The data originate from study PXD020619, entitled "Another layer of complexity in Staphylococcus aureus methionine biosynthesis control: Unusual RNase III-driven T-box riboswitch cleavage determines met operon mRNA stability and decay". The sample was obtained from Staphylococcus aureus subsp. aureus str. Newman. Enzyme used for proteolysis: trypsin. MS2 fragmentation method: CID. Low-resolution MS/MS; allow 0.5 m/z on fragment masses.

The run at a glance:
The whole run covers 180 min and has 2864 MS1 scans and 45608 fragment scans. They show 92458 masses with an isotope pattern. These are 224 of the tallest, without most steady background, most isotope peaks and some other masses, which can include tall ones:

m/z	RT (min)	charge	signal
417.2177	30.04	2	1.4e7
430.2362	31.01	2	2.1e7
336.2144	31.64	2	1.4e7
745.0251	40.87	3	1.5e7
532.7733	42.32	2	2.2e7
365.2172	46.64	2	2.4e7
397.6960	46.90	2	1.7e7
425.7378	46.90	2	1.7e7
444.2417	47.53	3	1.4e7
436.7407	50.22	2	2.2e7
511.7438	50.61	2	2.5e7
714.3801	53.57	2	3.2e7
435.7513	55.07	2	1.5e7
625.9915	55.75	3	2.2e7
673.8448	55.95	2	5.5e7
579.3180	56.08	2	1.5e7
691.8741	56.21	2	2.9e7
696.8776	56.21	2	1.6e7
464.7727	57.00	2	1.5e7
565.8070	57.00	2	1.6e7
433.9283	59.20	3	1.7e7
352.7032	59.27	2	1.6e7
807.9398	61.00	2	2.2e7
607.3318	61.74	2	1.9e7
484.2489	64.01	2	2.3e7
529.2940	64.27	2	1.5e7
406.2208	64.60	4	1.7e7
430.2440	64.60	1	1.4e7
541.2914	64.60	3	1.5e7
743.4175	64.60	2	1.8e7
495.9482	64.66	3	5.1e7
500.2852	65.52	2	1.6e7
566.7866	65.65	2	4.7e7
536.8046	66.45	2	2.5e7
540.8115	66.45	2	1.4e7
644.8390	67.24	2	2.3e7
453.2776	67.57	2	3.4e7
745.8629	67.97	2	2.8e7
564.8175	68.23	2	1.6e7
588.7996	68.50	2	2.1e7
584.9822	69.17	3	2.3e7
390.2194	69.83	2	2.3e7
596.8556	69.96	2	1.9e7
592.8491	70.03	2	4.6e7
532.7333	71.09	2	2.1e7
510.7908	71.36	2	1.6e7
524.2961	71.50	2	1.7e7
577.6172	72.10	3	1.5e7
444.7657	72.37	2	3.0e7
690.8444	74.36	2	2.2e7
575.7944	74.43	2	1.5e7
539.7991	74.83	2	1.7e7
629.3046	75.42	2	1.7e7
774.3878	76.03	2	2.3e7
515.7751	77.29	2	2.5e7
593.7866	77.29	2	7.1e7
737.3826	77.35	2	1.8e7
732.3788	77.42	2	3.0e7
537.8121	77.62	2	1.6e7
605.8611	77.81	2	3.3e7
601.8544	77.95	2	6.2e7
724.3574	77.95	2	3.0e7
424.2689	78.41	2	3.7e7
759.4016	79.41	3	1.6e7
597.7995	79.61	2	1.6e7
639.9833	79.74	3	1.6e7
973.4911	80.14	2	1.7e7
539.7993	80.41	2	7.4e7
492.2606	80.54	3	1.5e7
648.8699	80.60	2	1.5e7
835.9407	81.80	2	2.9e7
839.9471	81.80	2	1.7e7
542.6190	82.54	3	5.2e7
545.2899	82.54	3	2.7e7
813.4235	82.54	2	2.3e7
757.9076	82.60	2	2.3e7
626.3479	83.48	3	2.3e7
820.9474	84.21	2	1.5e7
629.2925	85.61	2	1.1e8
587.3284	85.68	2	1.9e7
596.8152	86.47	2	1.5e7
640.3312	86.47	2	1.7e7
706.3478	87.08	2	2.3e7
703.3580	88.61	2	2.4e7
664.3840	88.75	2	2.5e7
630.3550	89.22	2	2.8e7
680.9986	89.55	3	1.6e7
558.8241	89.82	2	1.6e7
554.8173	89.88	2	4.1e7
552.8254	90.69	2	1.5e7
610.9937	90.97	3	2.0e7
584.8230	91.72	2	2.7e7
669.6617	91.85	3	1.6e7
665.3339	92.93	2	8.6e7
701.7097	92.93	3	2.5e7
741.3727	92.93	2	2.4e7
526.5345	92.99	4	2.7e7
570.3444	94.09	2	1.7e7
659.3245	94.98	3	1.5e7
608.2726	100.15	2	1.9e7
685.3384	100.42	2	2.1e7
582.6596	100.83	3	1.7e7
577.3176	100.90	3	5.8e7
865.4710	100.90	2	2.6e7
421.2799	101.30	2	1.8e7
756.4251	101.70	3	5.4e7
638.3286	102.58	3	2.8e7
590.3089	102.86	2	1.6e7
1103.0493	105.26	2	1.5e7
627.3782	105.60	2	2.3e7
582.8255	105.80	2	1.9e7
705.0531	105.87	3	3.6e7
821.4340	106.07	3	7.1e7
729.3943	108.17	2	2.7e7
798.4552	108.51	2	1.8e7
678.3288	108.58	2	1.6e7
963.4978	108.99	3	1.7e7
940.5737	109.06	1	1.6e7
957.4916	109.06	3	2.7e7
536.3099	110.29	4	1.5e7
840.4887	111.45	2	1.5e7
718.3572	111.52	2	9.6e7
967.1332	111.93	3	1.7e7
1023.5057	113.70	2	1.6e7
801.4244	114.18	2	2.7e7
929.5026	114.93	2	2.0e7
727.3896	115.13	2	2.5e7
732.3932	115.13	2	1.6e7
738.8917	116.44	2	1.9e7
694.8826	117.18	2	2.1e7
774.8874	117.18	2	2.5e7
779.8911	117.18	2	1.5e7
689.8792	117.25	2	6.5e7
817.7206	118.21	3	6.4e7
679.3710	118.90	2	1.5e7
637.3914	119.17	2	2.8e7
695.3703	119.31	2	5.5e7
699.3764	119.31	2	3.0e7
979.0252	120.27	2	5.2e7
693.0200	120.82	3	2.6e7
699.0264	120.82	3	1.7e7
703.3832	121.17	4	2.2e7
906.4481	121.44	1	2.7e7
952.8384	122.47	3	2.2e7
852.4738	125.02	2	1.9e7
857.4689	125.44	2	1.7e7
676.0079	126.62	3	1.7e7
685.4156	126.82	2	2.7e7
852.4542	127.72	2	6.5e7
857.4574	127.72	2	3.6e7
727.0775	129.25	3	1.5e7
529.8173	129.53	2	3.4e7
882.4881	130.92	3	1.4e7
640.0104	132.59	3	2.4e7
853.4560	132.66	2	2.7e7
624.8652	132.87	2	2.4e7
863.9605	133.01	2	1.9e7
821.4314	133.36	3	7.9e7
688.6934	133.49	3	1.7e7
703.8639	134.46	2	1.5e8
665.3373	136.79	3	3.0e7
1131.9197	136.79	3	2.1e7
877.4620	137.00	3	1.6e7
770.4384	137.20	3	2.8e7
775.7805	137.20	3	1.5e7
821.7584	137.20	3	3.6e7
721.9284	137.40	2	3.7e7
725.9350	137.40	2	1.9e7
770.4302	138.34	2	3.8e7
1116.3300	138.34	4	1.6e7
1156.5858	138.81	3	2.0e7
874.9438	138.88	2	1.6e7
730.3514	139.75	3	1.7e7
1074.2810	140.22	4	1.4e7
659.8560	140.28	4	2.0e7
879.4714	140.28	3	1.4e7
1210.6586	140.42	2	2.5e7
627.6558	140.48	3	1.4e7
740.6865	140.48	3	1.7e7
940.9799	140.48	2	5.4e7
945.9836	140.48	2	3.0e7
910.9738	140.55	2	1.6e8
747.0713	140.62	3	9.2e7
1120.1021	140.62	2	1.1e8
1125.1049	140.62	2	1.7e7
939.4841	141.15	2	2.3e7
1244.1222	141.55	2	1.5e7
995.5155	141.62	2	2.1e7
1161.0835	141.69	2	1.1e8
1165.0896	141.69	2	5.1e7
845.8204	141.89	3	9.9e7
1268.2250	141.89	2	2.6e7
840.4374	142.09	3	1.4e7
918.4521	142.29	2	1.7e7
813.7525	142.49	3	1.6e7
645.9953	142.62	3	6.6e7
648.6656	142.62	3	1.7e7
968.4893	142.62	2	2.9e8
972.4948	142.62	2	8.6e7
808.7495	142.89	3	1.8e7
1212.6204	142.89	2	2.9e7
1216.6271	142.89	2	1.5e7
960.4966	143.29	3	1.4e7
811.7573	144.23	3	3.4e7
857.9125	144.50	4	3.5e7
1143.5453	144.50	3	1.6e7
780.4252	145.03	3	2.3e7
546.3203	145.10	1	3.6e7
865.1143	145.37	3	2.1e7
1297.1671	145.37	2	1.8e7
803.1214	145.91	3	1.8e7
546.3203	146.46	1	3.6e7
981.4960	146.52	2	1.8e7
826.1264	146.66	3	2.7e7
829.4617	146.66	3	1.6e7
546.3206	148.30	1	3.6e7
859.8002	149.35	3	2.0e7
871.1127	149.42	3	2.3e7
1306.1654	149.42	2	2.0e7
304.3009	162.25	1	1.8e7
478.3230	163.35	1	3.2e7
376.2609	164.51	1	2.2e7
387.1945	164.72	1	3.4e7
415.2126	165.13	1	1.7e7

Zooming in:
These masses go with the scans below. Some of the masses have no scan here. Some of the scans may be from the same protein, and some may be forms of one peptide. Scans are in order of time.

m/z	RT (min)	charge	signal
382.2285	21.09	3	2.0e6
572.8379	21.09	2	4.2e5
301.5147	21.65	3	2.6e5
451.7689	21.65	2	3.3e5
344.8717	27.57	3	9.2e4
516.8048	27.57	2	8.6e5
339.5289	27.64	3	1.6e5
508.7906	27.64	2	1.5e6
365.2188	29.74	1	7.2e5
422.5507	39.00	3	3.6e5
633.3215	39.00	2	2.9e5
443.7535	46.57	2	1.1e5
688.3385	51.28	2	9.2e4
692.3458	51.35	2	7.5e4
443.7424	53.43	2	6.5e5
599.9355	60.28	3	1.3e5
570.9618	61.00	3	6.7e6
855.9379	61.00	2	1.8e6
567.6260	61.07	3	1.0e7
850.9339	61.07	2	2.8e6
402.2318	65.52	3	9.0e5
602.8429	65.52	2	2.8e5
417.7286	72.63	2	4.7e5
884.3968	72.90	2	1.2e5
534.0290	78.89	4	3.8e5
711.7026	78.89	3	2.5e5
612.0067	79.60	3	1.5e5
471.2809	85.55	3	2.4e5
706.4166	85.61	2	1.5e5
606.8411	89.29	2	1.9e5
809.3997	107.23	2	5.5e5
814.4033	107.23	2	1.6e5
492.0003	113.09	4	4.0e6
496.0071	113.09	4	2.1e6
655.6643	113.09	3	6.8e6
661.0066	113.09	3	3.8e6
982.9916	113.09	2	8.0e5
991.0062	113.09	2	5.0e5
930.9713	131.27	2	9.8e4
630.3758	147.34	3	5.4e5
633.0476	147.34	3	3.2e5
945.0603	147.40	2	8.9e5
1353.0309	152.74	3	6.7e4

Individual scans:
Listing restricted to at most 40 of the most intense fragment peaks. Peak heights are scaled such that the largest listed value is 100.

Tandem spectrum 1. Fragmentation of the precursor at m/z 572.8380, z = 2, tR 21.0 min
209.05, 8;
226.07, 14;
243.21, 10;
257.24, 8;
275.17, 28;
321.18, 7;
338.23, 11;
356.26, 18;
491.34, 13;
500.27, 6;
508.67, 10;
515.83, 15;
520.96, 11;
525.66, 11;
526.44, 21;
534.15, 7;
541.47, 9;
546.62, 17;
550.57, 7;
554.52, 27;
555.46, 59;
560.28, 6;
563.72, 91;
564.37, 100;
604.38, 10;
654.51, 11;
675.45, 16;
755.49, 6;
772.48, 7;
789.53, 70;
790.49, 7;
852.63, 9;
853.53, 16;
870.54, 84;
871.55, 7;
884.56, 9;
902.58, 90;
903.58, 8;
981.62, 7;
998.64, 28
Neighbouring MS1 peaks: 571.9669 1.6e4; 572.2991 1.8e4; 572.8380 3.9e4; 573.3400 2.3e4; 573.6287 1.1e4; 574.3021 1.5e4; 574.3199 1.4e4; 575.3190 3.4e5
Labelled peaks:
  275.17 y_2
  491.34 y_4
  604.38 y_5
  675.45 y_6
  789.53 y_7
  902.58 y_8
  515.83 y_9++
  243.21 b_2
  356.26 b_3
  541.47 b_5
  654.51 b_6
  755.49 b_7
  870.54 b_8
  998.64 b_9
  257.24 y_2-H2O
  772.48 y_7-NH3
  884.56 y_8-H2O
  226.07 b_2-NH3
  338.23 b_3-H2O
  853.53 b_8-NH3
  981.62 b_9-NH3
  563.72 parent-H2O++
  790.49 y_7 isotope
  871.55 b_8 isotope
  903.58 y_8 isotope
Best hit: NKLNALTDKK (99%)
Source protein: Small ribosomal subunit protein uS3 (rpsC, A6QJ86)

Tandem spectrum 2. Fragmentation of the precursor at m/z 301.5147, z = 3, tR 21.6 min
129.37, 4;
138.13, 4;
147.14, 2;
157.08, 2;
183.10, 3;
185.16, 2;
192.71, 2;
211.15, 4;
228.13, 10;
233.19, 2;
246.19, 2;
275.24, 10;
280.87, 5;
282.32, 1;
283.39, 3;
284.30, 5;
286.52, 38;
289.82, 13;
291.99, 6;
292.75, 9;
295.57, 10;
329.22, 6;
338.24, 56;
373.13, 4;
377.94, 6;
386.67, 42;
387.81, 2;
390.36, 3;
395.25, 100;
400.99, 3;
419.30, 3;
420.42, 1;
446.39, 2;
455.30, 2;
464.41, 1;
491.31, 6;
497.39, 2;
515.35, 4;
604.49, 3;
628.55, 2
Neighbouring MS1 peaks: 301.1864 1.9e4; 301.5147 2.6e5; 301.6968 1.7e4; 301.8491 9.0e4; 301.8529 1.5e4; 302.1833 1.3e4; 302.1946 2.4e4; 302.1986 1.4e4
Relative to scan 1, the neutral mass is about 242.14 Da lighter. Recurring here: that scan's y_2, y_4 and y_5. Moved by the same mass, divided by the ion's charge: scan 1's y_9++ to 395.25 (y_7++ here).
Labelled peaks:
  147.14 y_1
  275.24 y_2
  390.36 y_3
  491.31 y_4
  604.49 y_5
  338.24 y_6++
  395.25 y_7++
  228.13 b_2
  211.15 b_2-NH3
  295.57 parent-H2O+++
Best hit: LNALTDKK (99%)
Source protein: Small ribosomal subunit protein uS3 (rpsC, A6QJ86)

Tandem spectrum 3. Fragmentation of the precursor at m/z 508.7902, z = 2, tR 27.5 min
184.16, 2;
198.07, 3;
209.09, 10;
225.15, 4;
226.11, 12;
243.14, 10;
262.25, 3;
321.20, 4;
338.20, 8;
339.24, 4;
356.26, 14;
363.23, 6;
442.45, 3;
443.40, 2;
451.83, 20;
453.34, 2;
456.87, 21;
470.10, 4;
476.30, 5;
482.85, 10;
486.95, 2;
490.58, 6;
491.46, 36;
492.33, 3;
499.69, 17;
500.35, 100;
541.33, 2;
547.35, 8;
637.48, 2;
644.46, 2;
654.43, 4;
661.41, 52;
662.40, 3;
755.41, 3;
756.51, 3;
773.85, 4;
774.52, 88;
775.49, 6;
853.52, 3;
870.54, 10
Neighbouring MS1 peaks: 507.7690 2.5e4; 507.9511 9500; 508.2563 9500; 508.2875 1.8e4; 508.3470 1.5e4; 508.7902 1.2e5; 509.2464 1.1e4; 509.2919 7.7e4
Compared with scan 1, the neutral mass is about 128.10 Da lighter. Recurring here: that scan's b_2, b_3, b_5, b_6, b_7 and b_8. Shifted by that mass: that scan's y_4 to 363.23 (y_3 here), y_5 to 476.30 (y_4 here), y_6 to 547.35 (y_5 here), y_7 to 661.41 (y_6 here), y_8 to 774.52 (y_7 here).
Labelled peaks:
  262.25 y_2
  363.23 y_3
  476.30 y_4
  547.35 y_5
  661.41 y_6
  774.52 y_7
  451.83 y_8++
  243.14 b_2
  356.26 b_3
  541.33 b_5
  654.43 b_6
  755.41 b_7
  870.54 b_8
  644.46 y_6-NH3
  225.15 b_2-H2O
  226.11 b_2-NH3
  338.20 b_3-H2O
  453.34 b_4-NH3
  637.48 b_6-NH3
  853.52 b_8-NH3
  499.69 parent-H2O++
  662.40 y_6 isotope
  775.49 y_7 isotope
Best hit: NKLNALTDK (99%)
Source protein: Small ribosomal subunit protein uS3 (rpsC, A6QJ86)

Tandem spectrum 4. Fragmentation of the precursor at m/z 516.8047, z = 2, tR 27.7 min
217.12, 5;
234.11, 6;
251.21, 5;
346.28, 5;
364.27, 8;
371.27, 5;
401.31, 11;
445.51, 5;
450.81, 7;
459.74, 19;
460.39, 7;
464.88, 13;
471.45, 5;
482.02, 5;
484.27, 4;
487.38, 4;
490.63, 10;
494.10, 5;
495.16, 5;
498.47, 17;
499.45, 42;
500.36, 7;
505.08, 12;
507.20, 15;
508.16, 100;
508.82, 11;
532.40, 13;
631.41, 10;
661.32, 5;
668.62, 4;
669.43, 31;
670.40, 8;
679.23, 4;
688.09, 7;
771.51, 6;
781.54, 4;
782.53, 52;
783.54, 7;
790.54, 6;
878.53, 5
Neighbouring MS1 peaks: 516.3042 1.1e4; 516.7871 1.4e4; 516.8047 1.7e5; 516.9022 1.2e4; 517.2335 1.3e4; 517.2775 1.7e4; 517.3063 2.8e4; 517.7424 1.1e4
Labelled peaks:
  371.27 y_3
  484.27 y_4
  669.43 y_6
  782.53 y_7
  459.74 y_8++
  251.21 b_2
  364.27 b_3
  878.53 b_8
  234.11 b_2-NH3
  346.28 b_3-H2O
  460.39 b_4-H2O
  532.40 b_5-NH3
  508.16 parent-H2O++
  670.40 y_6 isotope
  783.54 y_7 isotope
Best hit: NK[+8.0142]LNALTDK[+8.0142] (99%)
Source protein: Small ribosomal subunit protein uS3 (rpsC, A6QJ86)

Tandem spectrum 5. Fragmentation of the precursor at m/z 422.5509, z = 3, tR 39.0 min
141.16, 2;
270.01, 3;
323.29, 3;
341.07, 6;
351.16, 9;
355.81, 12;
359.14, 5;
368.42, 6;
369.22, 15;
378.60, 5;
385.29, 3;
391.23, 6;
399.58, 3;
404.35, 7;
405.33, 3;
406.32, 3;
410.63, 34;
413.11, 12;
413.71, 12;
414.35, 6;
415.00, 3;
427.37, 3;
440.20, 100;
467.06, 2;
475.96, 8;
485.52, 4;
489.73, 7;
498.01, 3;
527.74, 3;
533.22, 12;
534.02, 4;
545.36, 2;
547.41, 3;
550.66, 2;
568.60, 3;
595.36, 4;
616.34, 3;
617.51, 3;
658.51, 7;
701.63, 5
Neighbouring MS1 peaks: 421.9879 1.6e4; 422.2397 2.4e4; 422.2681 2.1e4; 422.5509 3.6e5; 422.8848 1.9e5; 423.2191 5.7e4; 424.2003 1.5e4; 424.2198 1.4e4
Labelled peaks:
  427.37 y_3
  440.20 y_7++
  489.73 y_8++
  533.22 y_9++
  355.81 b_7++
  369.22 b_4-H2O
Best hit: EASVSHVEIER[+10.0083] (99%)
Source protein: Small ribosomal subunit protein uS3 (rpsC, A6QJ86)

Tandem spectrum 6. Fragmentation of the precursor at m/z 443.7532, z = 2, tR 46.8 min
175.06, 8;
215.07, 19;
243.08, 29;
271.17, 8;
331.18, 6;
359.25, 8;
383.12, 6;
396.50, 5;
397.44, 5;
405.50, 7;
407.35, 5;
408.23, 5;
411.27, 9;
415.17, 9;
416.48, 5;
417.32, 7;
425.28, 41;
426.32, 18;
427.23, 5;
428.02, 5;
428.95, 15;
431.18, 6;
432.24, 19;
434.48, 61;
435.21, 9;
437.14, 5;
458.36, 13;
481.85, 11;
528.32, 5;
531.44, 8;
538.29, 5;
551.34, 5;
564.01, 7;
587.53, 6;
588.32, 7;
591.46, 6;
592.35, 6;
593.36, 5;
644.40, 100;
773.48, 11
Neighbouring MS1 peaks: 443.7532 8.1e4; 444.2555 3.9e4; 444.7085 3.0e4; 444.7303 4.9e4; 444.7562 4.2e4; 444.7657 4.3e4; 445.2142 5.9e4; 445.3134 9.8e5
Labelled peaks:
  175.06 y_1
  359.25 y_3
  458.36 y_4
  587.53 y_5
  644.40 y_6
  773.48 y_7
  243.08 b_2
  528.32 b_5
  271.17 y_2-NH3
  411.27 b_4-H2O
  215.07 a_2
  434.48 parent-H2O++
Best hit: IEGEVALR (99%)
Source protein: DNA ligase (ligA, A6QID2)

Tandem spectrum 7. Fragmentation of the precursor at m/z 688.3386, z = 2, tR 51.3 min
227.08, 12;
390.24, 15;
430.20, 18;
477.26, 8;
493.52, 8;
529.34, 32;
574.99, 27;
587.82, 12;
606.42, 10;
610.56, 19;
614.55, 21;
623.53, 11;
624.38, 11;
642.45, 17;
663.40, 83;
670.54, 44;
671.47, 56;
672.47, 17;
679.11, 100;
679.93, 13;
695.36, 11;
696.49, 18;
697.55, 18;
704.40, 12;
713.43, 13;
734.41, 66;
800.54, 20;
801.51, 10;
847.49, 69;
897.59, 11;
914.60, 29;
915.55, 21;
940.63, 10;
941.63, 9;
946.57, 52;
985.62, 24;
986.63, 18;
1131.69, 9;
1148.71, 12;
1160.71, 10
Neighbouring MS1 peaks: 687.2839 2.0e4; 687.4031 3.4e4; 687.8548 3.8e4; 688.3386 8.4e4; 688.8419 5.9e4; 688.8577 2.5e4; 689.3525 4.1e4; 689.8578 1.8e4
Labelled peaks:
  477.26 y_5
  606.42 y_6
  663.40 y_7
  734.41 y_8
  847.49 y_9
  946.57 y_10
  1160.71 y_12
  430.20 b_4
  529.34 b_5
  642.45 b_6
  713.43 b_7
  624.38 b_6-H2O
  695.36 b_7-H2O
  696.49 b_7-NH3
  679.11 parent-H2O++
Best hit: NTDVVIAGEDAGSK (99%)
Source protein: DNA ligase (ligA, A6QID2)

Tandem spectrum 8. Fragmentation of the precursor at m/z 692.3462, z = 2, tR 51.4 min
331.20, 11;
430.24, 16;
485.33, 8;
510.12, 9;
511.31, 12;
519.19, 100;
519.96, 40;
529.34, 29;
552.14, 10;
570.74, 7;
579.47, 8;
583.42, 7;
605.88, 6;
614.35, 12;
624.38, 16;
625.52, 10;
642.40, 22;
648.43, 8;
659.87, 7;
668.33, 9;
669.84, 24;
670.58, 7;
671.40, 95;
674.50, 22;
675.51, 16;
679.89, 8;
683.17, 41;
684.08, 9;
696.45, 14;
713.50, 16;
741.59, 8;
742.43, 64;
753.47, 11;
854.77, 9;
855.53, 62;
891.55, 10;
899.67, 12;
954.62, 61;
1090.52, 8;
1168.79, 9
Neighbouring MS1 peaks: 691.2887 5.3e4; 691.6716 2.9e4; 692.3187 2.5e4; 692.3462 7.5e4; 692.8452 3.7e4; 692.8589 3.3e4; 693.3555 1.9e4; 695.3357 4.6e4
Against scan 7, this peptide measures about 8.02 Da heavier. Recurring here: scan 7's b_4, b_5, b_6 and b_7. Moved by the same mass: that scan's y_5 to 485.33, y_6 to 614.35, y_7 to 671.40, y_8 to 742.43, y_9 to 855.53.
Labelled peaks:
  485.33 y_5
  614.35 y_6
  671.40 y_7
  742.43 y_8
  855.53 y_9
  954.62 y_10
  1168.79 y_12
  331.20 b_3
  430.24 b_4
  529.34 b_5
  642.40 b_6
  713.50 b_7
  899.67 b_9
  511.31 b_5-H2O
  624.38 b_6-H2O
  696.45 b_7-NH3
  753.47 b_8-NH3
  683.17 parent-H2O++
Best hit: NTDVVIAGEDAGSK[+8.0142] (99%)
Source protein: DNA ligase (ligA, A6QID2)

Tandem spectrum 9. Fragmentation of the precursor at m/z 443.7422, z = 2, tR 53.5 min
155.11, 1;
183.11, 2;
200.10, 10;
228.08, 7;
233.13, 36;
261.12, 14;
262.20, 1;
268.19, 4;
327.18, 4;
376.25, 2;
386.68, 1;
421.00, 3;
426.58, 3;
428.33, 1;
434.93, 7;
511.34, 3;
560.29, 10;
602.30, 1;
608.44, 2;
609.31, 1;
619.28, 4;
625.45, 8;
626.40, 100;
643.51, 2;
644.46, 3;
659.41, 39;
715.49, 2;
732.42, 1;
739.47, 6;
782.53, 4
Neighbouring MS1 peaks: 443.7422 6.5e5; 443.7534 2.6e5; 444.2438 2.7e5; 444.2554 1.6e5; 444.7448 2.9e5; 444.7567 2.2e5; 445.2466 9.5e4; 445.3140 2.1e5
Labelled peaks:
  268.19 y_2
  511.34 y_4
  626.40 y_5
  739.47 y_6
  261.12 b_2
  376.25 b_3
  619.28 b_5
  732.42 b_6
  602.30 b_5-NH3
  233.13 a_2
  434.93 parent-H2O++
Best hit: FIDNELK[+8.0142] (99%)
Source protein: Small ribosomal subunit protein uS3 (rpsC, A6QJ86)

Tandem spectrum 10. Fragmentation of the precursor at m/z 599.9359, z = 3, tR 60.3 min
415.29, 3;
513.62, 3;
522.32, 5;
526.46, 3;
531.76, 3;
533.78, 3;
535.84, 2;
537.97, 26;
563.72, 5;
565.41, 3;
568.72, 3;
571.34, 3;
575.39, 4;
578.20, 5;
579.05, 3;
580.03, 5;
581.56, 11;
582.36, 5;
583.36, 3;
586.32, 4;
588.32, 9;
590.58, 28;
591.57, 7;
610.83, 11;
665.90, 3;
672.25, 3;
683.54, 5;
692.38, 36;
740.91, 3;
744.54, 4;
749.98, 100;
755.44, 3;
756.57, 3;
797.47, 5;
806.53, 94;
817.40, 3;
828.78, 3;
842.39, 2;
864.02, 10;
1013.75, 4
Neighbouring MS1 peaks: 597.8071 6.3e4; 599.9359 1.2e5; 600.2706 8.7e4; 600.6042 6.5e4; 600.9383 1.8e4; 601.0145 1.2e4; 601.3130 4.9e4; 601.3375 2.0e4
Labelled peaks:
  755.44 y_7
  575.39 y_10++
  610.83 y_11++
  692.38 y_12++
  749.98 y_13++
  806.53 y_14++
  537.97 y_14+++
  864.02 y_15++
  415.29 b_4
  578.20 b_5
  522.32 b_9++
  665.90 b_12++
Best hit: ADIDYAH[+57.0215]AEADTTYGK (65%)
Source protein: Small ribosomal subunit protein uS3 (rpsC, A6QJ86), if the peptide is right

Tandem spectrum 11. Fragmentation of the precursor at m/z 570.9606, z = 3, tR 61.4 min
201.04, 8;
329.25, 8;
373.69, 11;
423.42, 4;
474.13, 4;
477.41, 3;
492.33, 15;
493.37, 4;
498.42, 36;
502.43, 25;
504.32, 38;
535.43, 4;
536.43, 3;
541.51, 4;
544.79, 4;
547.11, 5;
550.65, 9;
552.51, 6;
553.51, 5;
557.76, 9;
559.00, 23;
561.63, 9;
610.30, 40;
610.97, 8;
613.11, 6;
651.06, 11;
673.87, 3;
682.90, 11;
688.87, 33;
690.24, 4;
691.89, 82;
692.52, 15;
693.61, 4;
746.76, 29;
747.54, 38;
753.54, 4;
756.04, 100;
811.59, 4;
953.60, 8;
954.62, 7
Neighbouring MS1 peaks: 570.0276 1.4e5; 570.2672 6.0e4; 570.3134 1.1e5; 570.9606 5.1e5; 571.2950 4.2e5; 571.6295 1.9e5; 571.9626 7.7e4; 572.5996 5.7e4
Labelled peaks:
  746.76 y_6
  423.42 y_7++
  502.43 y_9++
  610.30 y_11++
  691.89 y_12++
  756.04 y_13++
  504.32 y_13+++
  201.04 b_2
  329.25 b_3
  492.33 b_4
  682.90 y_12-H2O++
  811.59 y_14-H2O++
  493.37 b_4 isotope
Best hit: AEQYSEGTVPLHTLR[+10.0083] (99%)
Source protein: Small ribosomal subunit protein uS3 (rpsC, A6QJ86)

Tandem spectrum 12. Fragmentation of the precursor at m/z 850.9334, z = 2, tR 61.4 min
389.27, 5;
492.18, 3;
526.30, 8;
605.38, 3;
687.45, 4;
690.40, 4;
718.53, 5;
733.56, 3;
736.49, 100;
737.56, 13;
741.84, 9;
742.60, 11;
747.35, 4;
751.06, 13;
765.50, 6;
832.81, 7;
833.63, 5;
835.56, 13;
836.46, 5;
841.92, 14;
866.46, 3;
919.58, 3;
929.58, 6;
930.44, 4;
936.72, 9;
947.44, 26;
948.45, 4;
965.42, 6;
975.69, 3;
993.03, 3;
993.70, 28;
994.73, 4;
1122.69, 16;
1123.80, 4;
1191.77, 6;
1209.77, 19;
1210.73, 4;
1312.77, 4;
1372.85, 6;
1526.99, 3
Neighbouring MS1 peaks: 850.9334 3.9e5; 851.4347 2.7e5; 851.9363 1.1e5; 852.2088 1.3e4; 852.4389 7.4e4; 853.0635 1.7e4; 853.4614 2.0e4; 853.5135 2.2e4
Relative to scan 11, the neutral mass is about 10.01 Da lighter. Shared peaks include scan 11's b_4. Shifted by that mass, divided by the ion's charge: that scan's y_6 to 736.49, y_11++ to 605.38, y_13++ to 751.06.
Labelled peaks:
  389.27 y_3
  526.30 y_4
  736.49 y_6
  835.56 y_7
  936.72 y_8
  993.70 y_9
  1122.69 y_10
  1209.77 y_11
  605.38 y_11++
  1372.85 y_12
  751.06 y_13++
  492.18 b_4
  765.50 b_7
  866.46 b_8
  965.42 b_9
  1312.77 b_12
  1526.99 b_14
  718.53 y_6-H2O
  919.58 y_8-NH3
  975.69 y_9-H2O
  1191.77 y_11-H2O
  741.84 y_13-H2O++
  690.40 b_6-H2O
  747.35 b_7-H2O
  947.44 b_9-H2O
  841.92 parent-H2O++
  737.56 y_6 isotope
  836.46 y_7 isotope
  994.73 y_9 isotope
  1123.80 y_10 isotope
  1210.73 y_11 isotope
Best hit: AEQYSEGTVPLHTLR (99%)
Source protein: Small ribosomal subunit protein uS3 (rpsC, A6QJ86)

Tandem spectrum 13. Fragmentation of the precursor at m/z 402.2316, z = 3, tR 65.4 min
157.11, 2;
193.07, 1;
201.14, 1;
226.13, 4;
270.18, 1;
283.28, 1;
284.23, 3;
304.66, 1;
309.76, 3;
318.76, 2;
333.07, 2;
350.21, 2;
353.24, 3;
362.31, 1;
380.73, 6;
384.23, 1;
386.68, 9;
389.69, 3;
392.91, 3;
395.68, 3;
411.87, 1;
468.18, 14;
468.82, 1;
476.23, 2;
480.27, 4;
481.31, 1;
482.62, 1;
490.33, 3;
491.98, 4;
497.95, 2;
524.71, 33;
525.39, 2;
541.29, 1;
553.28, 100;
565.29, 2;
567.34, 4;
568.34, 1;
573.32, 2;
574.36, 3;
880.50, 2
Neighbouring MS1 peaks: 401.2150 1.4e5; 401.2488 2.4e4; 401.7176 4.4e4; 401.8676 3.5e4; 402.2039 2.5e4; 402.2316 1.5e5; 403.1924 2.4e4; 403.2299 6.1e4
Labelled peaks:
  226.13 y_2
  468.18 y_7++
  524.71 y_8++
  553.28 y_9++
  157.11 b_2
  490.33 b_8++
Best hit: VGIIR[+10.0083]DWEAK[+8.0142] (99%)
Source protein: Small ribosomal subunit protein uS3 (rpsC, A6QJ86)

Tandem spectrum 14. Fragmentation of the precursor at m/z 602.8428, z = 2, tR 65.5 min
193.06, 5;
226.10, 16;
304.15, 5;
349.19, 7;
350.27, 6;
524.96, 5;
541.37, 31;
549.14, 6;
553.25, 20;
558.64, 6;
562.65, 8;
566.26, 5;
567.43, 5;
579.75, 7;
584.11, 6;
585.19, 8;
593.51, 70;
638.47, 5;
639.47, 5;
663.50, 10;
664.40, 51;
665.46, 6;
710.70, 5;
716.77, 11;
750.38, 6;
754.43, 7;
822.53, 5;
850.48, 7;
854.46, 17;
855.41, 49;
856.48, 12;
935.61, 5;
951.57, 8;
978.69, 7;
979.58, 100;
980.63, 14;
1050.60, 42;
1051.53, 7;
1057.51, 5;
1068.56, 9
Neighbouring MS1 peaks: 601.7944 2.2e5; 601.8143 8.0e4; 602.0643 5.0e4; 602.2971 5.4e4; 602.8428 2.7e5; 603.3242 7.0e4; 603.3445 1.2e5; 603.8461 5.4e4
Same neutral mass as scan 13, at another charge and at about the same time. Shared peaks include scan 13's y_2, y_8++ and y_9++.
Labelled peaks:
  226.10 y_2
  541.37 y_4
  935.61 y_7
  524.96 y_8++
  553.25 y_9++
  664.40 b_6
  850.48 b_7
  979.58 b_8
  1050.60 b_9
  638.47 y_5-H2O
  951.57 a_8
  593.51 parent-H2O++
  665.46 b_6 isotope
  980.63 b_8 isotope
  1051.53 b_9 isotope
Best hit: VGIIR[+10.0083]DWEAK[+8.0142] (99%)
Source protein: Small ribosomal subunit protein uS3 (rpsC, A6QJ86)

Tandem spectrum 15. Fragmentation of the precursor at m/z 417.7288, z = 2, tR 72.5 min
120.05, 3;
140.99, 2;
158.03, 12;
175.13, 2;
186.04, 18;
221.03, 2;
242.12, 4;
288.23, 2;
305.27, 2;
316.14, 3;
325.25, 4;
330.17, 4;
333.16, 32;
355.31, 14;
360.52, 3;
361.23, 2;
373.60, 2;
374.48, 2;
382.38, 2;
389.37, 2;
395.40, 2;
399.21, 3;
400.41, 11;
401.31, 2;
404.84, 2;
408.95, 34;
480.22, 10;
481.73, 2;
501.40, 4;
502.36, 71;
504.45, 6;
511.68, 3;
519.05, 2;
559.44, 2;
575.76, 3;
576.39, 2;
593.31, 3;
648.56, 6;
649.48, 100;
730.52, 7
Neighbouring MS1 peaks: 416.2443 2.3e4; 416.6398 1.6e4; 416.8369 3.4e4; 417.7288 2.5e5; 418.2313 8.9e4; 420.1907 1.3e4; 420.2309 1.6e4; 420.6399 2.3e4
Labelled peaks:
  242.12 y_2
  355.31 y_3
  502.36 y_4
  649.48 y_5
  325.25 y_5++
  186.04 b_2
  333.16 b_3
  480.22 b_4
  593.31 b_5
  316.14 b_3-NH3
  158.03 a_2
  408.95 parent-H2O++
  120.05 imm F
Best hit: NAFFIGR[+10.0083] (99%)
Source protein: Glutamine--fructose-6-phosphate aminotransferase [isomerizing] (glmS, P64227)

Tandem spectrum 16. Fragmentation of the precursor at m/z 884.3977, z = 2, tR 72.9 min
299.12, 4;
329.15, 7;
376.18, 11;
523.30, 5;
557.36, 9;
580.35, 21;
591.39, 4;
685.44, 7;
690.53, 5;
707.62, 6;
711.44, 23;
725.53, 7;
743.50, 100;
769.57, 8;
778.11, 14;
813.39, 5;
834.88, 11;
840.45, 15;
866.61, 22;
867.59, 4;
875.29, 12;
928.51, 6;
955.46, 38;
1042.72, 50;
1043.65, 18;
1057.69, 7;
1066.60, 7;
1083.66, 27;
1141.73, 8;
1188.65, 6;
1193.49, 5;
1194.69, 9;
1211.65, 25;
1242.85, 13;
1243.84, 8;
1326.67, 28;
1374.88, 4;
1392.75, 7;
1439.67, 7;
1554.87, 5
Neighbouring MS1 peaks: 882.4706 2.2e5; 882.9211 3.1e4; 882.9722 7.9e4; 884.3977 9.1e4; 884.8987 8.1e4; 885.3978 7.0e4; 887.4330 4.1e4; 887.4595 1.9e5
Labelled peaks:
  376.18 y_3
  523.30 y_4
  580.35 y_5
  711.44 y_6
  840.45 y_7
  955.46 y_8
  1083.66 y_9
  1211.65 y_10
  1326.67 y_11
  1439.67 y_12
  1554.87 y_13
  778.11 y_13++
  834.88 y_14++
  329.15 b_3
  557.36 b_5
  685.44 b_6
  813.39 b_7
  928.51 b_8
  1057.69 b_9
  1188.65 b_10
  1392.75 b_12
  1066.60 y_9-NH3
  1193.49 y_10-H2O
  1194.69 y_10-NH3
  875.29 parent-H2O++
Best hit: VNDLDQQDEMGFTQK (99%)
Source protein: DNA ligase (ligA, A6QID2)

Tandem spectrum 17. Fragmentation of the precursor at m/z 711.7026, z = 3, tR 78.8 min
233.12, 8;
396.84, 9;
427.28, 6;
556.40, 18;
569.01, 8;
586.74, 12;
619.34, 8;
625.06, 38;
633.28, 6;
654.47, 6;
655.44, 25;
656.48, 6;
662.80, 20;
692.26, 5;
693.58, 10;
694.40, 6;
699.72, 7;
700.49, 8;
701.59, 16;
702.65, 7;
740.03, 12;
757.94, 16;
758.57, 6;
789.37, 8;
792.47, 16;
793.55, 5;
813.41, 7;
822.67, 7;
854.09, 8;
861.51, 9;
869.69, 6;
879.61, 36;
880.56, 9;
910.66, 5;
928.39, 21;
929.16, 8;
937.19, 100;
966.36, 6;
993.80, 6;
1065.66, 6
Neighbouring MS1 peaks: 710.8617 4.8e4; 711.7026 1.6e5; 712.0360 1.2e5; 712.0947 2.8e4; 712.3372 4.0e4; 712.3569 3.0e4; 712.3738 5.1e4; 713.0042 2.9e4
Labelled peaks:
  427.28 y_3
  556.40 y_4
  655.44 y_5
  792.47 y_6
  396.84 y_6++
  1065.66 y_9
  569.01 y_10++
  633.28 y_11++
  701.59 y_12++
  757.94 y_13++
  822.67 y_14++
  586.74 y_15+++
  937.19 y_16++
  625.06 y_16+++
  993.80 y_17++
  619.34 b_5
  740.03 b_13++
  789.37 b_14++
  854.09 b_15++
  910.66 b_16++
  861.51 y_7-H2O
  879.61 y_7 or y_15++
  656.48 y_5 isotope
  793.55 y_6 isotope
Best hit: FIDNELK[+8.0142]EASVSHVEIER[+10.0083] (99%)
Source protein: Small ribosomal subunit protein uS3 (rpsC, A6QJ86)

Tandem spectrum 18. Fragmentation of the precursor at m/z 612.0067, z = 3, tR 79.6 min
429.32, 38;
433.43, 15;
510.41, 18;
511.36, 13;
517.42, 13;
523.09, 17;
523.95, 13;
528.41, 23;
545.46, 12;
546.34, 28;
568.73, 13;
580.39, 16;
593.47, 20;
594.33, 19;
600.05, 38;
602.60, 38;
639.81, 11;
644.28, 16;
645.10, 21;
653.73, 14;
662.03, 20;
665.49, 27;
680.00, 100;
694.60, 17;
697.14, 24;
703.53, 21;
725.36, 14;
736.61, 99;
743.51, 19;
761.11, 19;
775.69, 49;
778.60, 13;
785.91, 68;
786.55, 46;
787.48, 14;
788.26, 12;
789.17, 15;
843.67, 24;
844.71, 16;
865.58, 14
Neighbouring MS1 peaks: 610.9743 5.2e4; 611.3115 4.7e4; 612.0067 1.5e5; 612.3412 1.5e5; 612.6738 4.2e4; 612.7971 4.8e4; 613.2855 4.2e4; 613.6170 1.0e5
Labelled peaks:
  429.32 y_4
  528.41 y_5
  665.49 y_6
  778.60 y_7
  865.58 y_8
  433.43 y_8++
  546.34 y_10++
  697.14 y_13++
  761.11 y_14++
  743.51 b_7
  703.53 b_13++
  510.41 y_5-H2O
  725.36 b_7-H2O
Best hit: EAIKDADIISLHVPANK (99%)
Source protein: D-lactate dehydrogenase (ldhD, P72357)

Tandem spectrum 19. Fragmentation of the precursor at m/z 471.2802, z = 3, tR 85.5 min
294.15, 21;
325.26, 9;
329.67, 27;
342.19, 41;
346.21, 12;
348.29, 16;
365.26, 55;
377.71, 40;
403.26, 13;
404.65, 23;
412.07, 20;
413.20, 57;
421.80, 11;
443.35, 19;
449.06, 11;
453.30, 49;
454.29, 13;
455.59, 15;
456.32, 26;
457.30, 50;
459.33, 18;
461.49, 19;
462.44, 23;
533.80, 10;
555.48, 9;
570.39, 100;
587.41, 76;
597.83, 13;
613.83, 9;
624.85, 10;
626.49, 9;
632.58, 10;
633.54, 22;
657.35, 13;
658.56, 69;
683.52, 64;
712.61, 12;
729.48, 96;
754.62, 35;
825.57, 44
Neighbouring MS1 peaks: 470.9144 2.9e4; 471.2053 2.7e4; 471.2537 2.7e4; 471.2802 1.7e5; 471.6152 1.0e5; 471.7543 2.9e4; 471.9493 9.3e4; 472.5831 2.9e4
Labelled peaks:
  346.21 y_3
  587.41 y_5
  658.56 y_6
  329.67 y_6++
  729.48 y_7
  365.26 y_7++
  421.80 y_8++
  457.30 b_4
  570.39 b_5
  683.52 b_6
  342.19 b_6++
  754.62 b_7
  377.71 b_7++
  825.57 b_8
  413.20 b_8++
  533.80 b_10++
  597.83 b_11++
  456.32 y_4-H2O
  325.26 b_3-H2O
  633.54 b_12++ or y_12-H2O++
Best hit: KVDNLLAAIQQAK (99%)
Source protein: DNA ligase (ligA, A6QID2)

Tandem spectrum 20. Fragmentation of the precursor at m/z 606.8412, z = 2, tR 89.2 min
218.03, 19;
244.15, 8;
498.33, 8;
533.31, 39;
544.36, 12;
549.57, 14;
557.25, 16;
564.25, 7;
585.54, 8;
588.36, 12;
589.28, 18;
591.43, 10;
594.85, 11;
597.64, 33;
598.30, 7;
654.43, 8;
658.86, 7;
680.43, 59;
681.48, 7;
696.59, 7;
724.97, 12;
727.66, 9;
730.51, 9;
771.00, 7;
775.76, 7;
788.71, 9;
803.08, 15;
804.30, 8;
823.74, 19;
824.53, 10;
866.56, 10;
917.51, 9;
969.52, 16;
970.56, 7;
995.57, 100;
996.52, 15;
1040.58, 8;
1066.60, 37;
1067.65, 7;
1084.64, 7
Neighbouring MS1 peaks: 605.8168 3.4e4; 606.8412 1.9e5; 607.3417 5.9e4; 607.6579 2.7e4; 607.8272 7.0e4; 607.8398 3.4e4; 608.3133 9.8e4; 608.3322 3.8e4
Labelled peaks:
  218.03 y_2
  533.31 y_4
  917.51 y_7
  544.36 y_9++
  680.43 b_6
  866.56 b_7
  995.57 b_8
  498.33 b_8++
  1066.60 b_9
  597.64 parent-H2O++
  681.48 b_6 isotope
  996.52 b_8 isotope
  1067.65 b_9 isotope
Best hit: [+26.0157]-VGIIRDWEAK (85%)
Source protein: Small ribosomal subunit protein uS3 (rpsC, A6QJ86)

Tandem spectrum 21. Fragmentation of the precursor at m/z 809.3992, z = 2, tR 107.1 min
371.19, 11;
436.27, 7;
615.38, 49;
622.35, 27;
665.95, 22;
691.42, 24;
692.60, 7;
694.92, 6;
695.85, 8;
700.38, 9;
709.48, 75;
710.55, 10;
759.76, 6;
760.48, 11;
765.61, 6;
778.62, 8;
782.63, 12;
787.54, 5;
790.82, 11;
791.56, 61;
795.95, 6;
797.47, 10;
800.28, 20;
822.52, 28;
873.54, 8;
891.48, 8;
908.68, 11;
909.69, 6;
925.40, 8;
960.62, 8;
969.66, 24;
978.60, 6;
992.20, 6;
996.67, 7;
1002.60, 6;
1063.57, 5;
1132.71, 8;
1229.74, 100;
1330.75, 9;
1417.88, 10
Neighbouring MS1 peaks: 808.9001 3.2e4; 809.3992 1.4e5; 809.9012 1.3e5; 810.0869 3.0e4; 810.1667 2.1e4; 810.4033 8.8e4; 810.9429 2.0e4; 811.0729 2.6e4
Labelled peaks:
  436.27 y_3
  622.35 y_5
  709.48 y_6
  822.52 y_7
  969.66 y_8
  1132.71 y_9
  1229.74 y_10
  615.38 y_10++
  1330.75 y_11
  665.95 y_11++
  1417.88 y_12
  996.67 b_9
  691.42 y_6-H2O
  371.19 b_4-H2O
  778.62 b_7-H2O
  978.60 b_9-H2O
  800.28 parent-H2O++
  692.60 y_6-H2O isotope
  710.55 y_6 isotope
Best hit: SLSTPYFLSGENFR (99%)
Source protein: Primosomal protein DnaI (dnaI, A0A0H3K8Y4)

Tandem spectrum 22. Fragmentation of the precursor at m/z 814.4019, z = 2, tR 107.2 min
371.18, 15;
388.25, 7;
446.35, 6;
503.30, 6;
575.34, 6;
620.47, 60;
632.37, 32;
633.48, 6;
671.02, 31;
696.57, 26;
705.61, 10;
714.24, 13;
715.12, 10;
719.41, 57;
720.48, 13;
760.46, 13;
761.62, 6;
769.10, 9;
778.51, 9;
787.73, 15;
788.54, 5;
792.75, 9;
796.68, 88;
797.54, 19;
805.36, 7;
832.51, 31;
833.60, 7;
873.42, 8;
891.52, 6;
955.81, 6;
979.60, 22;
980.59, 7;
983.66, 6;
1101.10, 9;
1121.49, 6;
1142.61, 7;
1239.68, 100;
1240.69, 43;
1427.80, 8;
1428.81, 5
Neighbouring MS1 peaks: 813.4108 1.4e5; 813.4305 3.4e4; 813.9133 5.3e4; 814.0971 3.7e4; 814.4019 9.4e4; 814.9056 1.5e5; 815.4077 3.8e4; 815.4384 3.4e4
Against scan 21, this peptide measures about 10.01 Da heavier. Shifted by that mass: that scan's y_3 to 446.35, y_5 to 632.37, y_6 to 719.41, y_7 to 832.51, y_8 to 979.60.
Labelled peaks:
  446.35 y_3
  575.34 y_4
  632.37 y_5
  719.41 y_6
  832.51 y_7
  979.60 y_8
  1142.61 y_9
  1239.68 y_10
  620.47 y_10++
  671.02 y_11++
  1427.80 y_12
  714.24 y_12++
  705.61 y_12-H2O++
  371.18 b_4-H2O
  778.51 b_7-H2O
  891.52 b_8-H2O
  805.36 parent-H2O++
  633.48 y_5 isotope
  720.48 y_6 isotope
  833.60 y_7 isotope
  980.59 y_8 isotope
  1240.69 y_10 isotope
  1428.81 y_12 isotope
Best hit: SLSTPYFLSGENFR[+10.0083] (99%)
Source protein: Primosomal protein DnaI (dnaI, A0A0H3K8Y4)

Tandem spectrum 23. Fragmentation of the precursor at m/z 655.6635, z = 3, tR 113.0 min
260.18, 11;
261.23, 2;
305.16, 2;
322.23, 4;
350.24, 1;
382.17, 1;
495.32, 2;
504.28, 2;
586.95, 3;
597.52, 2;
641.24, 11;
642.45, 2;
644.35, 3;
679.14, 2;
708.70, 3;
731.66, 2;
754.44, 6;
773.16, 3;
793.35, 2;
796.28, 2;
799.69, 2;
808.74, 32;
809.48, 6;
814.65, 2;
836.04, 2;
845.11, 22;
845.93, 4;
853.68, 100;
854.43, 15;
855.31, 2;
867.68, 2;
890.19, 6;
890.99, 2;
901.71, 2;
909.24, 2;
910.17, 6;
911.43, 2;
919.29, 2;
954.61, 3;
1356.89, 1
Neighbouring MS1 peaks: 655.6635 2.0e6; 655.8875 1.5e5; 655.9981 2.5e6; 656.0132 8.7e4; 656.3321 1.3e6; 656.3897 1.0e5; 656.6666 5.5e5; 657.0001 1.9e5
Labelled peaks:
  260.18 y_2
  641.24 y_5
  754.44 y_6
  954.61 y_8
  586.95 y_10++
  644.35 y_11++
  708.70 y_12++
  773.16 y_13++
  808.74 y_14++
  890.19 y_15++
  793.35 b_6
  731.66 b_12++
  853.68 b_14++
  910.17 b_15++
  322.23 a_2
Best hit: WYAEKDFASLLHEDLK (99%)
Source protein: Small ribosomal subunit protein uS3 (rpsC, A6QJ86)

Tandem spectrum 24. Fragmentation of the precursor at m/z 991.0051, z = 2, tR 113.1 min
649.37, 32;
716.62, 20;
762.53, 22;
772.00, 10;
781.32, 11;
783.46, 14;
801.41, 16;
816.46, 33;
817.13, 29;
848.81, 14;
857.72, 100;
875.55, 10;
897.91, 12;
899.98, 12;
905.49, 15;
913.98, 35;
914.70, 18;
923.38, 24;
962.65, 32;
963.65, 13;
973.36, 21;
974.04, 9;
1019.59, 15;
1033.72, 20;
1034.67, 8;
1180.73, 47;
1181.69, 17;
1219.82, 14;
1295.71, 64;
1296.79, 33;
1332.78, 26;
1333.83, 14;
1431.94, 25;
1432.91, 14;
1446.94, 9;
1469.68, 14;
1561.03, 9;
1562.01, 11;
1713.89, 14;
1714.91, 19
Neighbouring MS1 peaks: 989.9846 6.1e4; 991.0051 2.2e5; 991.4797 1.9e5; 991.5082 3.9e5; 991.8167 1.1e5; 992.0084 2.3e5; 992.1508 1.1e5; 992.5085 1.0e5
Relative to scan 23, this peptide measures about 16.03 Da heavier. Moved by the same mass, divided by the ion's charge: scan 23's y_12++ to 716.62, y_13++ to 781.32, y_14++ to 816.46, y_15++ to 897.91.
Labelled peaks:
  649.37 y_5
  762.53 y_6
  875.55 y_7
  962.65 y_8
  1033.72 y_9
  1180.73 y_10
  1295.71 y_11
  1431.94 y_12
  716.62 y_12++
  1561.03 y_13
  781.32 y_13++
  816.46 y_14++
  897.91 y_15++
  801.41 b_6
  1019.59 b_8
  1219.82 b_10
  1332.78 b_11
  1469.68 b_12
  1713.89 b_14
  857.72 b_14++
  913.98 b_15++
  783.46 b_6-H2O
  963.65 y_8 isotope
  1034.67 y_9 isotope
  1181.69 y_10 isotope
  1296.79 y_11 isotope
  1333.83 b_11 isotope
  1432.91 y_12 isotope
Best hit: WYAEK[+8.0142]DFASLLHEDLK[+8.0142] (99%)
Source protein: Small ribosomal subunit protein uS3 (rpsC, A6QJ86)

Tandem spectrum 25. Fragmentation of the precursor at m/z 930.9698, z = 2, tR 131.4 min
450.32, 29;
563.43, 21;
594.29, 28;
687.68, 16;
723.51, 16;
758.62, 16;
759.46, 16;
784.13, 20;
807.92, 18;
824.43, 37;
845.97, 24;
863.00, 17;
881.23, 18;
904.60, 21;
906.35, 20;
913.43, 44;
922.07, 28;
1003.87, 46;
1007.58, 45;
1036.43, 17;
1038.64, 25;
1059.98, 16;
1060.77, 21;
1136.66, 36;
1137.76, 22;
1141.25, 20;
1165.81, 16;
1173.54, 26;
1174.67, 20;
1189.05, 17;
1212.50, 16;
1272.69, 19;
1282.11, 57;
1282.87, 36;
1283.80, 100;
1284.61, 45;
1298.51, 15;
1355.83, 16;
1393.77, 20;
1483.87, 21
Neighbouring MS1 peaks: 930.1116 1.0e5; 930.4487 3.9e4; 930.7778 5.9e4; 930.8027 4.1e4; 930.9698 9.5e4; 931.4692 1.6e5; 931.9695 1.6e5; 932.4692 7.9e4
Labelled peaks:
  450.32 y_4
  563.43 y_5
  1007.58 y_9
  1136.66 y_10
  1283.80 y_11
  1483.87 y_13
  784.13 y_14-H2O++
  1038.64 b_9-H2O
  1393.77 b_12-H2O
  922.07 parent-H2O++
  1137.76 y_10 isotope
  1284.61 y_11 isotope
Best hit: LYTSLFEDSEIITMAK (90%)
Source protein: Uncharacterized protein (NWMN_1118, A0A0H3KFY3)

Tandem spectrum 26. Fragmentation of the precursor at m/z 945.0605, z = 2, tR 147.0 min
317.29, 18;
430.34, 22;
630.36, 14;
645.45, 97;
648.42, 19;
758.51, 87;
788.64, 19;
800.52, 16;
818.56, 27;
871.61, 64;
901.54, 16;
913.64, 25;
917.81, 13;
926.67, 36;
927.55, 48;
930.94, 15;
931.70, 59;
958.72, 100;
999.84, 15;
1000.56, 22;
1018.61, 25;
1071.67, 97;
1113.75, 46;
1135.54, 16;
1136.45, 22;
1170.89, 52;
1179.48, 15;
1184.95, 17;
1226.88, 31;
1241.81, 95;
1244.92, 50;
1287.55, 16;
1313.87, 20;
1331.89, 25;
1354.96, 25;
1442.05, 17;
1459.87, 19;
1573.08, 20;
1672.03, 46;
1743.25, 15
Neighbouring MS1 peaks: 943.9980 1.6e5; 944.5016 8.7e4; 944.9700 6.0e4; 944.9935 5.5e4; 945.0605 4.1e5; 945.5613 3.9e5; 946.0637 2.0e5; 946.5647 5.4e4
Labelled peaks:
  317.29 y_3
  430.34 y_4
  645.45 y_6
  758.51 y_7
  871.61 y_8
  958.72 y_9
  1071.67 y_10
  1170.89 y_11
  1241.81 y_12
  1354.96 y_13
  648.42 b_6
  818.56 b_8
  931.70 b_9
  1018.61 b_10
  1244.92 b_12
  1331.89 b_13
  1459.87 b_14
  1573.08 b_15
  1672.03 b_16
  1743.25 b_17
  630.36 b_6-H2O
  800.52 b_8-H2O
  913.64 b_9-H2O
  1000.56 b_10-H2O
  1113.75 b_11-H2O
  1226.88 b_12-H2O
  1313.87 b_13-H2O
Best hit: AYTAQIAVLSILSQIVAK (99%)
Source protein: Glutamine--fructose-6-phosphate aminotransferase [isomerizing] (glmS, P64227)

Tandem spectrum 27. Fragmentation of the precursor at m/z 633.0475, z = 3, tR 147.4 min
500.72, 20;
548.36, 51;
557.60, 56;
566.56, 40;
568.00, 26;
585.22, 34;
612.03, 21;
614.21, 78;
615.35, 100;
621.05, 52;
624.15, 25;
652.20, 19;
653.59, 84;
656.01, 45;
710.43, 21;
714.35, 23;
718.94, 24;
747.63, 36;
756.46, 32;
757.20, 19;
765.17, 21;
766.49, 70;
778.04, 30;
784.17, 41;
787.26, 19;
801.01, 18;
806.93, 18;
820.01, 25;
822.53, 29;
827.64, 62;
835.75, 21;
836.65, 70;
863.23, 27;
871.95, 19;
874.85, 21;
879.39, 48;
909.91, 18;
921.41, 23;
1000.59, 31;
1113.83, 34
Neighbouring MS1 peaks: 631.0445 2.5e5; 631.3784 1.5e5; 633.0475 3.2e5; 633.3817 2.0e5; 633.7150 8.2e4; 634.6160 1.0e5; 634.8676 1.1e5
Relative to scan 26, the neutral mass is about 8.01 Da heavier. Shifted by that mass: scan 26's y_6 to 653.59, y_7 to 766.49, y_8 to 879.39.
Labelled peaks:
  653.59 y_6
  766.49 y_7
  879.39 y_8
  787.26 b_15++
  836.65 b_16++
  871.95 b_17++
  548.36 y_5-H2O
  557.60 b_11-H2O++
  778.04 b_15-H2O++
  827.64 b_16-H2O++
  863.23 b_17-H2O++
  566.56 b_11++ or y_5
Best hit: AYTAQIAVLSILSQIVAK[+8.0142] (80%)
Source protein: Glutamine--fructose-6-phosphate aminotransferase [isomerizing] (glmS, P64227), if the peptide is right

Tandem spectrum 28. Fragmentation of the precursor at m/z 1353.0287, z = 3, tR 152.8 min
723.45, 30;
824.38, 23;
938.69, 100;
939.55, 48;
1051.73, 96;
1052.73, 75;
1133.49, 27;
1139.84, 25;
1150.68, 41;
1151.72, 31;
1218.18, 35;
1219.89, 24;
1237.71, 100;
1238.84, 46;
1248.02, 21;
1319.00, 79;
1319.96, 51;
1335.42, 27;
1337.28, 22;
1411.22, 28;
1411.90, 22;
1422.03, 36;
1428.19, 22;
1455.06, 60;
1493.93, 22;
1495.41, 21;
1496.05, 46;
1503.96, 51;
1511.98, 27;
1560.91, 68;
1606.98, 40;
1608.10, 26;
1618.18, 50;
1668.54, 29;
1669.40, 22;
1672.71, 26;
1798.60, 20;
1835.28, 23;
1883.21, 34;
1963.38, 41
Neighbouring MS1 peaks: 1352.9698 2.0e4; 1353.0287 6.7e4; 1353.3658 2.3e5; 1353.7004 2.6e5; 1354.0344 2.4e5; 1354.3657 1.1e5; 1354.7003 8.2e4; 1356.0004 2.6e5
Labelled peaks:
  723.45 y_6
  824.38 y_7
  938.69 y_8
  1051.73 y_9
  1150.68 y_10
  1237.71 y_11
  1422.03 y_13
  1606.98 y_15
  1963.38 y_19
  1139.84 b_10
  1883.21 b_17
  1319.00 b_25++
  1411.22 b_27++
  1503.96 b_29++
  1219.89 y_11-H2O
  939.55 y_8 isotope
  1052.73 y_9 isotope
  1151.72 y_10 isotope
  1238.84 y_11 isotope
  1608.10 y_15 isotope
Best hit: ILVTPHIAFFSDEAVQNLVEGGLNAALSVINTGTC[+57.0215]ETR (90%)
Source protein: D-lactate dehydrogenase (ldhD, P72357)

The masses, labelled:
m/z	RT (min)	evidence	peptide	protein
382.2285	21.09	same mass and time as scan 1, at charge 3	NKLNALTDKK	rpsC
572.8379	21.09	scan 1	NKLNALTDKK	rpsC
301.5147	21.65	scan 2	LNALTDKK	rpsC
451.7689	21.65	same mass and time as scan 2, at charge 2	LNALTDKK	rpsC
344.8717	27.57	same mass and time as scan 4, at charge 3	NK[+8.0142]LNALTDK[+8.0142]	rpsC
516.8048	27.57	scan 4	NK[+8.0142]LNALTDK[+8.0142]	rpsC
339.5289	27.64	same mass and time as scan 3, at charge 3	NKLNALTDK	rpsC
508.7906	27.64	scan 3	NKLNALTDK	rpsC
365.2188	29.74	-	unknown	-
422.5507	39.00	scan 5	EASVSHVEIER[+10.0083]	rpsC
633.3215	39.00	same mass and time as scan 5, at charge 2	EASVSHVEIER[+10.0083]	rpsC
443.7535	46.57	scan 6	IEGEVALR	ligA
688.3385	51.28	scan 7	NTDVVIAGEDAGSK	ligA
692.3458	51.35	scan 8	NTDVVIAGEDAGSK[+8.0142]	ligA
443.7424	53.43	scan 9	FIDNELK[+8.0142]	rpsC
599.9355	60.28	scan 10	ADIDYAH[+57.0215]AEADTTYGK (uncertain)	rpsC, if the peptide is right
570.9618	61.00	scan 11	AEQYSEGTVPLHTLR[+10.0083]	rpsC
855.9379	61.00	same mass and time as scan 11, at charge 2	AEQYSEGTVPLHTLR[+10.0083]	rpsC
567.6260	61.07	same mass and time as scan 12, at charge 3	AEQYSEGTVPLHTLR	rpsC
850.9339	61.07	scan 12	AEQYSEGTVPLHTLR	rpsC
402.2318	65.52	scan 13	VGIIR[+10.0083]DWEAK[+8.0142]	rpsC
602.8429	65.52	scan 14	VGIIR[+10.0083]DWEAK[+8.0142]	rpsC
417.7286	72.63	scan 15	NAFFIGR[+10.0083]	glmS
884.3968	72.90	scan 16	VNDLDQQDEMGFTQK	ligA
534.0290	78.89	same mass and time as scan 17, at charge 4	FIDNELK[+8.0142]EASVSHVEIER[+10.0083]	rpsC
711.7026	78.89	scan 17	FIDNELK[+8.0142]EASVSHVEIER[+10.0083]	rpsC
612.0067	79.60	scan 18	EAIKDADIISLHVPANK	ldhD
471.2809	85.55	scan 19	KVDNLLAAIQQAK	ligA
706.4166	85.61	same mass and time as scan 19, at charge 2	KVDNLLAAIQQAK	ligA
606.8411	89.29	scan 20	[+26.0157]-VGIIRDWEAK	rpsC
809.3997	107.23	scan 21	SLSTPYFLSGENFR	dnaI
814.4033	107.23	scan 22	SLSTPYFLSGENFR[+10.0083]	dnaI
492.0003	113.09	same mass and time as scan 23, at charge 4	WYAEKDFASLLHEDLK	rpsC
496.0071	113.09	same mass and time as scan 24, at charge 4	WYAEK[+8.0142]DFASLLHEDLK[+8.0142]	rpsC
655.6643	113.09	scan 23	WYAEKDFASLLHEDLK	rpsC
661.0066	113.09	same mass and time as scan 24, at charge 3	WYAEK[+8.0142]DFASLLHEDLK[+8.0142]	rpsC
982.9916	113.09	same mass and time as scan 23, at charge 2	WYAEKDFASLLHEDLK	rpsC
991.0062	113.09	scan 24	WYAEK[+8.0142]DFASLLHEDLK[+8.0142]	rpsC
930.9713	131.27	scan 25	LYTSLFEDSEIITMAK	Uncharacterized protein (A0A0H3KFY3)
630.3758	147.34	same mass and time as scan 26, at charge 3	AYTAQIAVLSILSQIVAK	glmS
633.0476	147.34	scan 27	AYTAQIAVLSILSQIVAK[+8.0142] (uncertain)	glmS, if the peptide is right
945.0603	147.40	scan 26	AYTAQIAVLSILSQIVAK	glmS
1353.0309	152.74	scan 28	ILVTPHIAFFSDEAVQNLVEGGLNAALSVINTGTC[+57.0215]ETR	ldhD

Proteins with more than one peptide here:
- Scans 1, 2, 3, 4, 5, 9, 11, 12, 13, 14, 17, 20, 23 and 24: 9 peptides of Small ribosomal subunit protein uS3 (rpsC, A6QJ86). These scans cover residues 12-37, 41-58, 88-97 and 164-178 of its 217 residues. Scan 10 may belong here too.
- Scans 6, 7, 8, 16 and 19: 4 peptides of DNA ligase (ligA, A6QID2). These scans cover residues 284-298, 411-418, 484-496 and 628-641 of its 667 residues.
- Scans 15 and 26: 2 peptides of Glutamine--fructose-6-phosphate aminotransferase [isomerizing] (glmS, P64227). These scans cover residues 402-419 and 463-469 of its 601 residues. Scan 27 may belong here too.
- Scans 18 and 28: 2 peptides of D-lactate dehydrogenase (ldhD, P72357). These scans cover residues 194-210 and 291-328 of its 330 residues.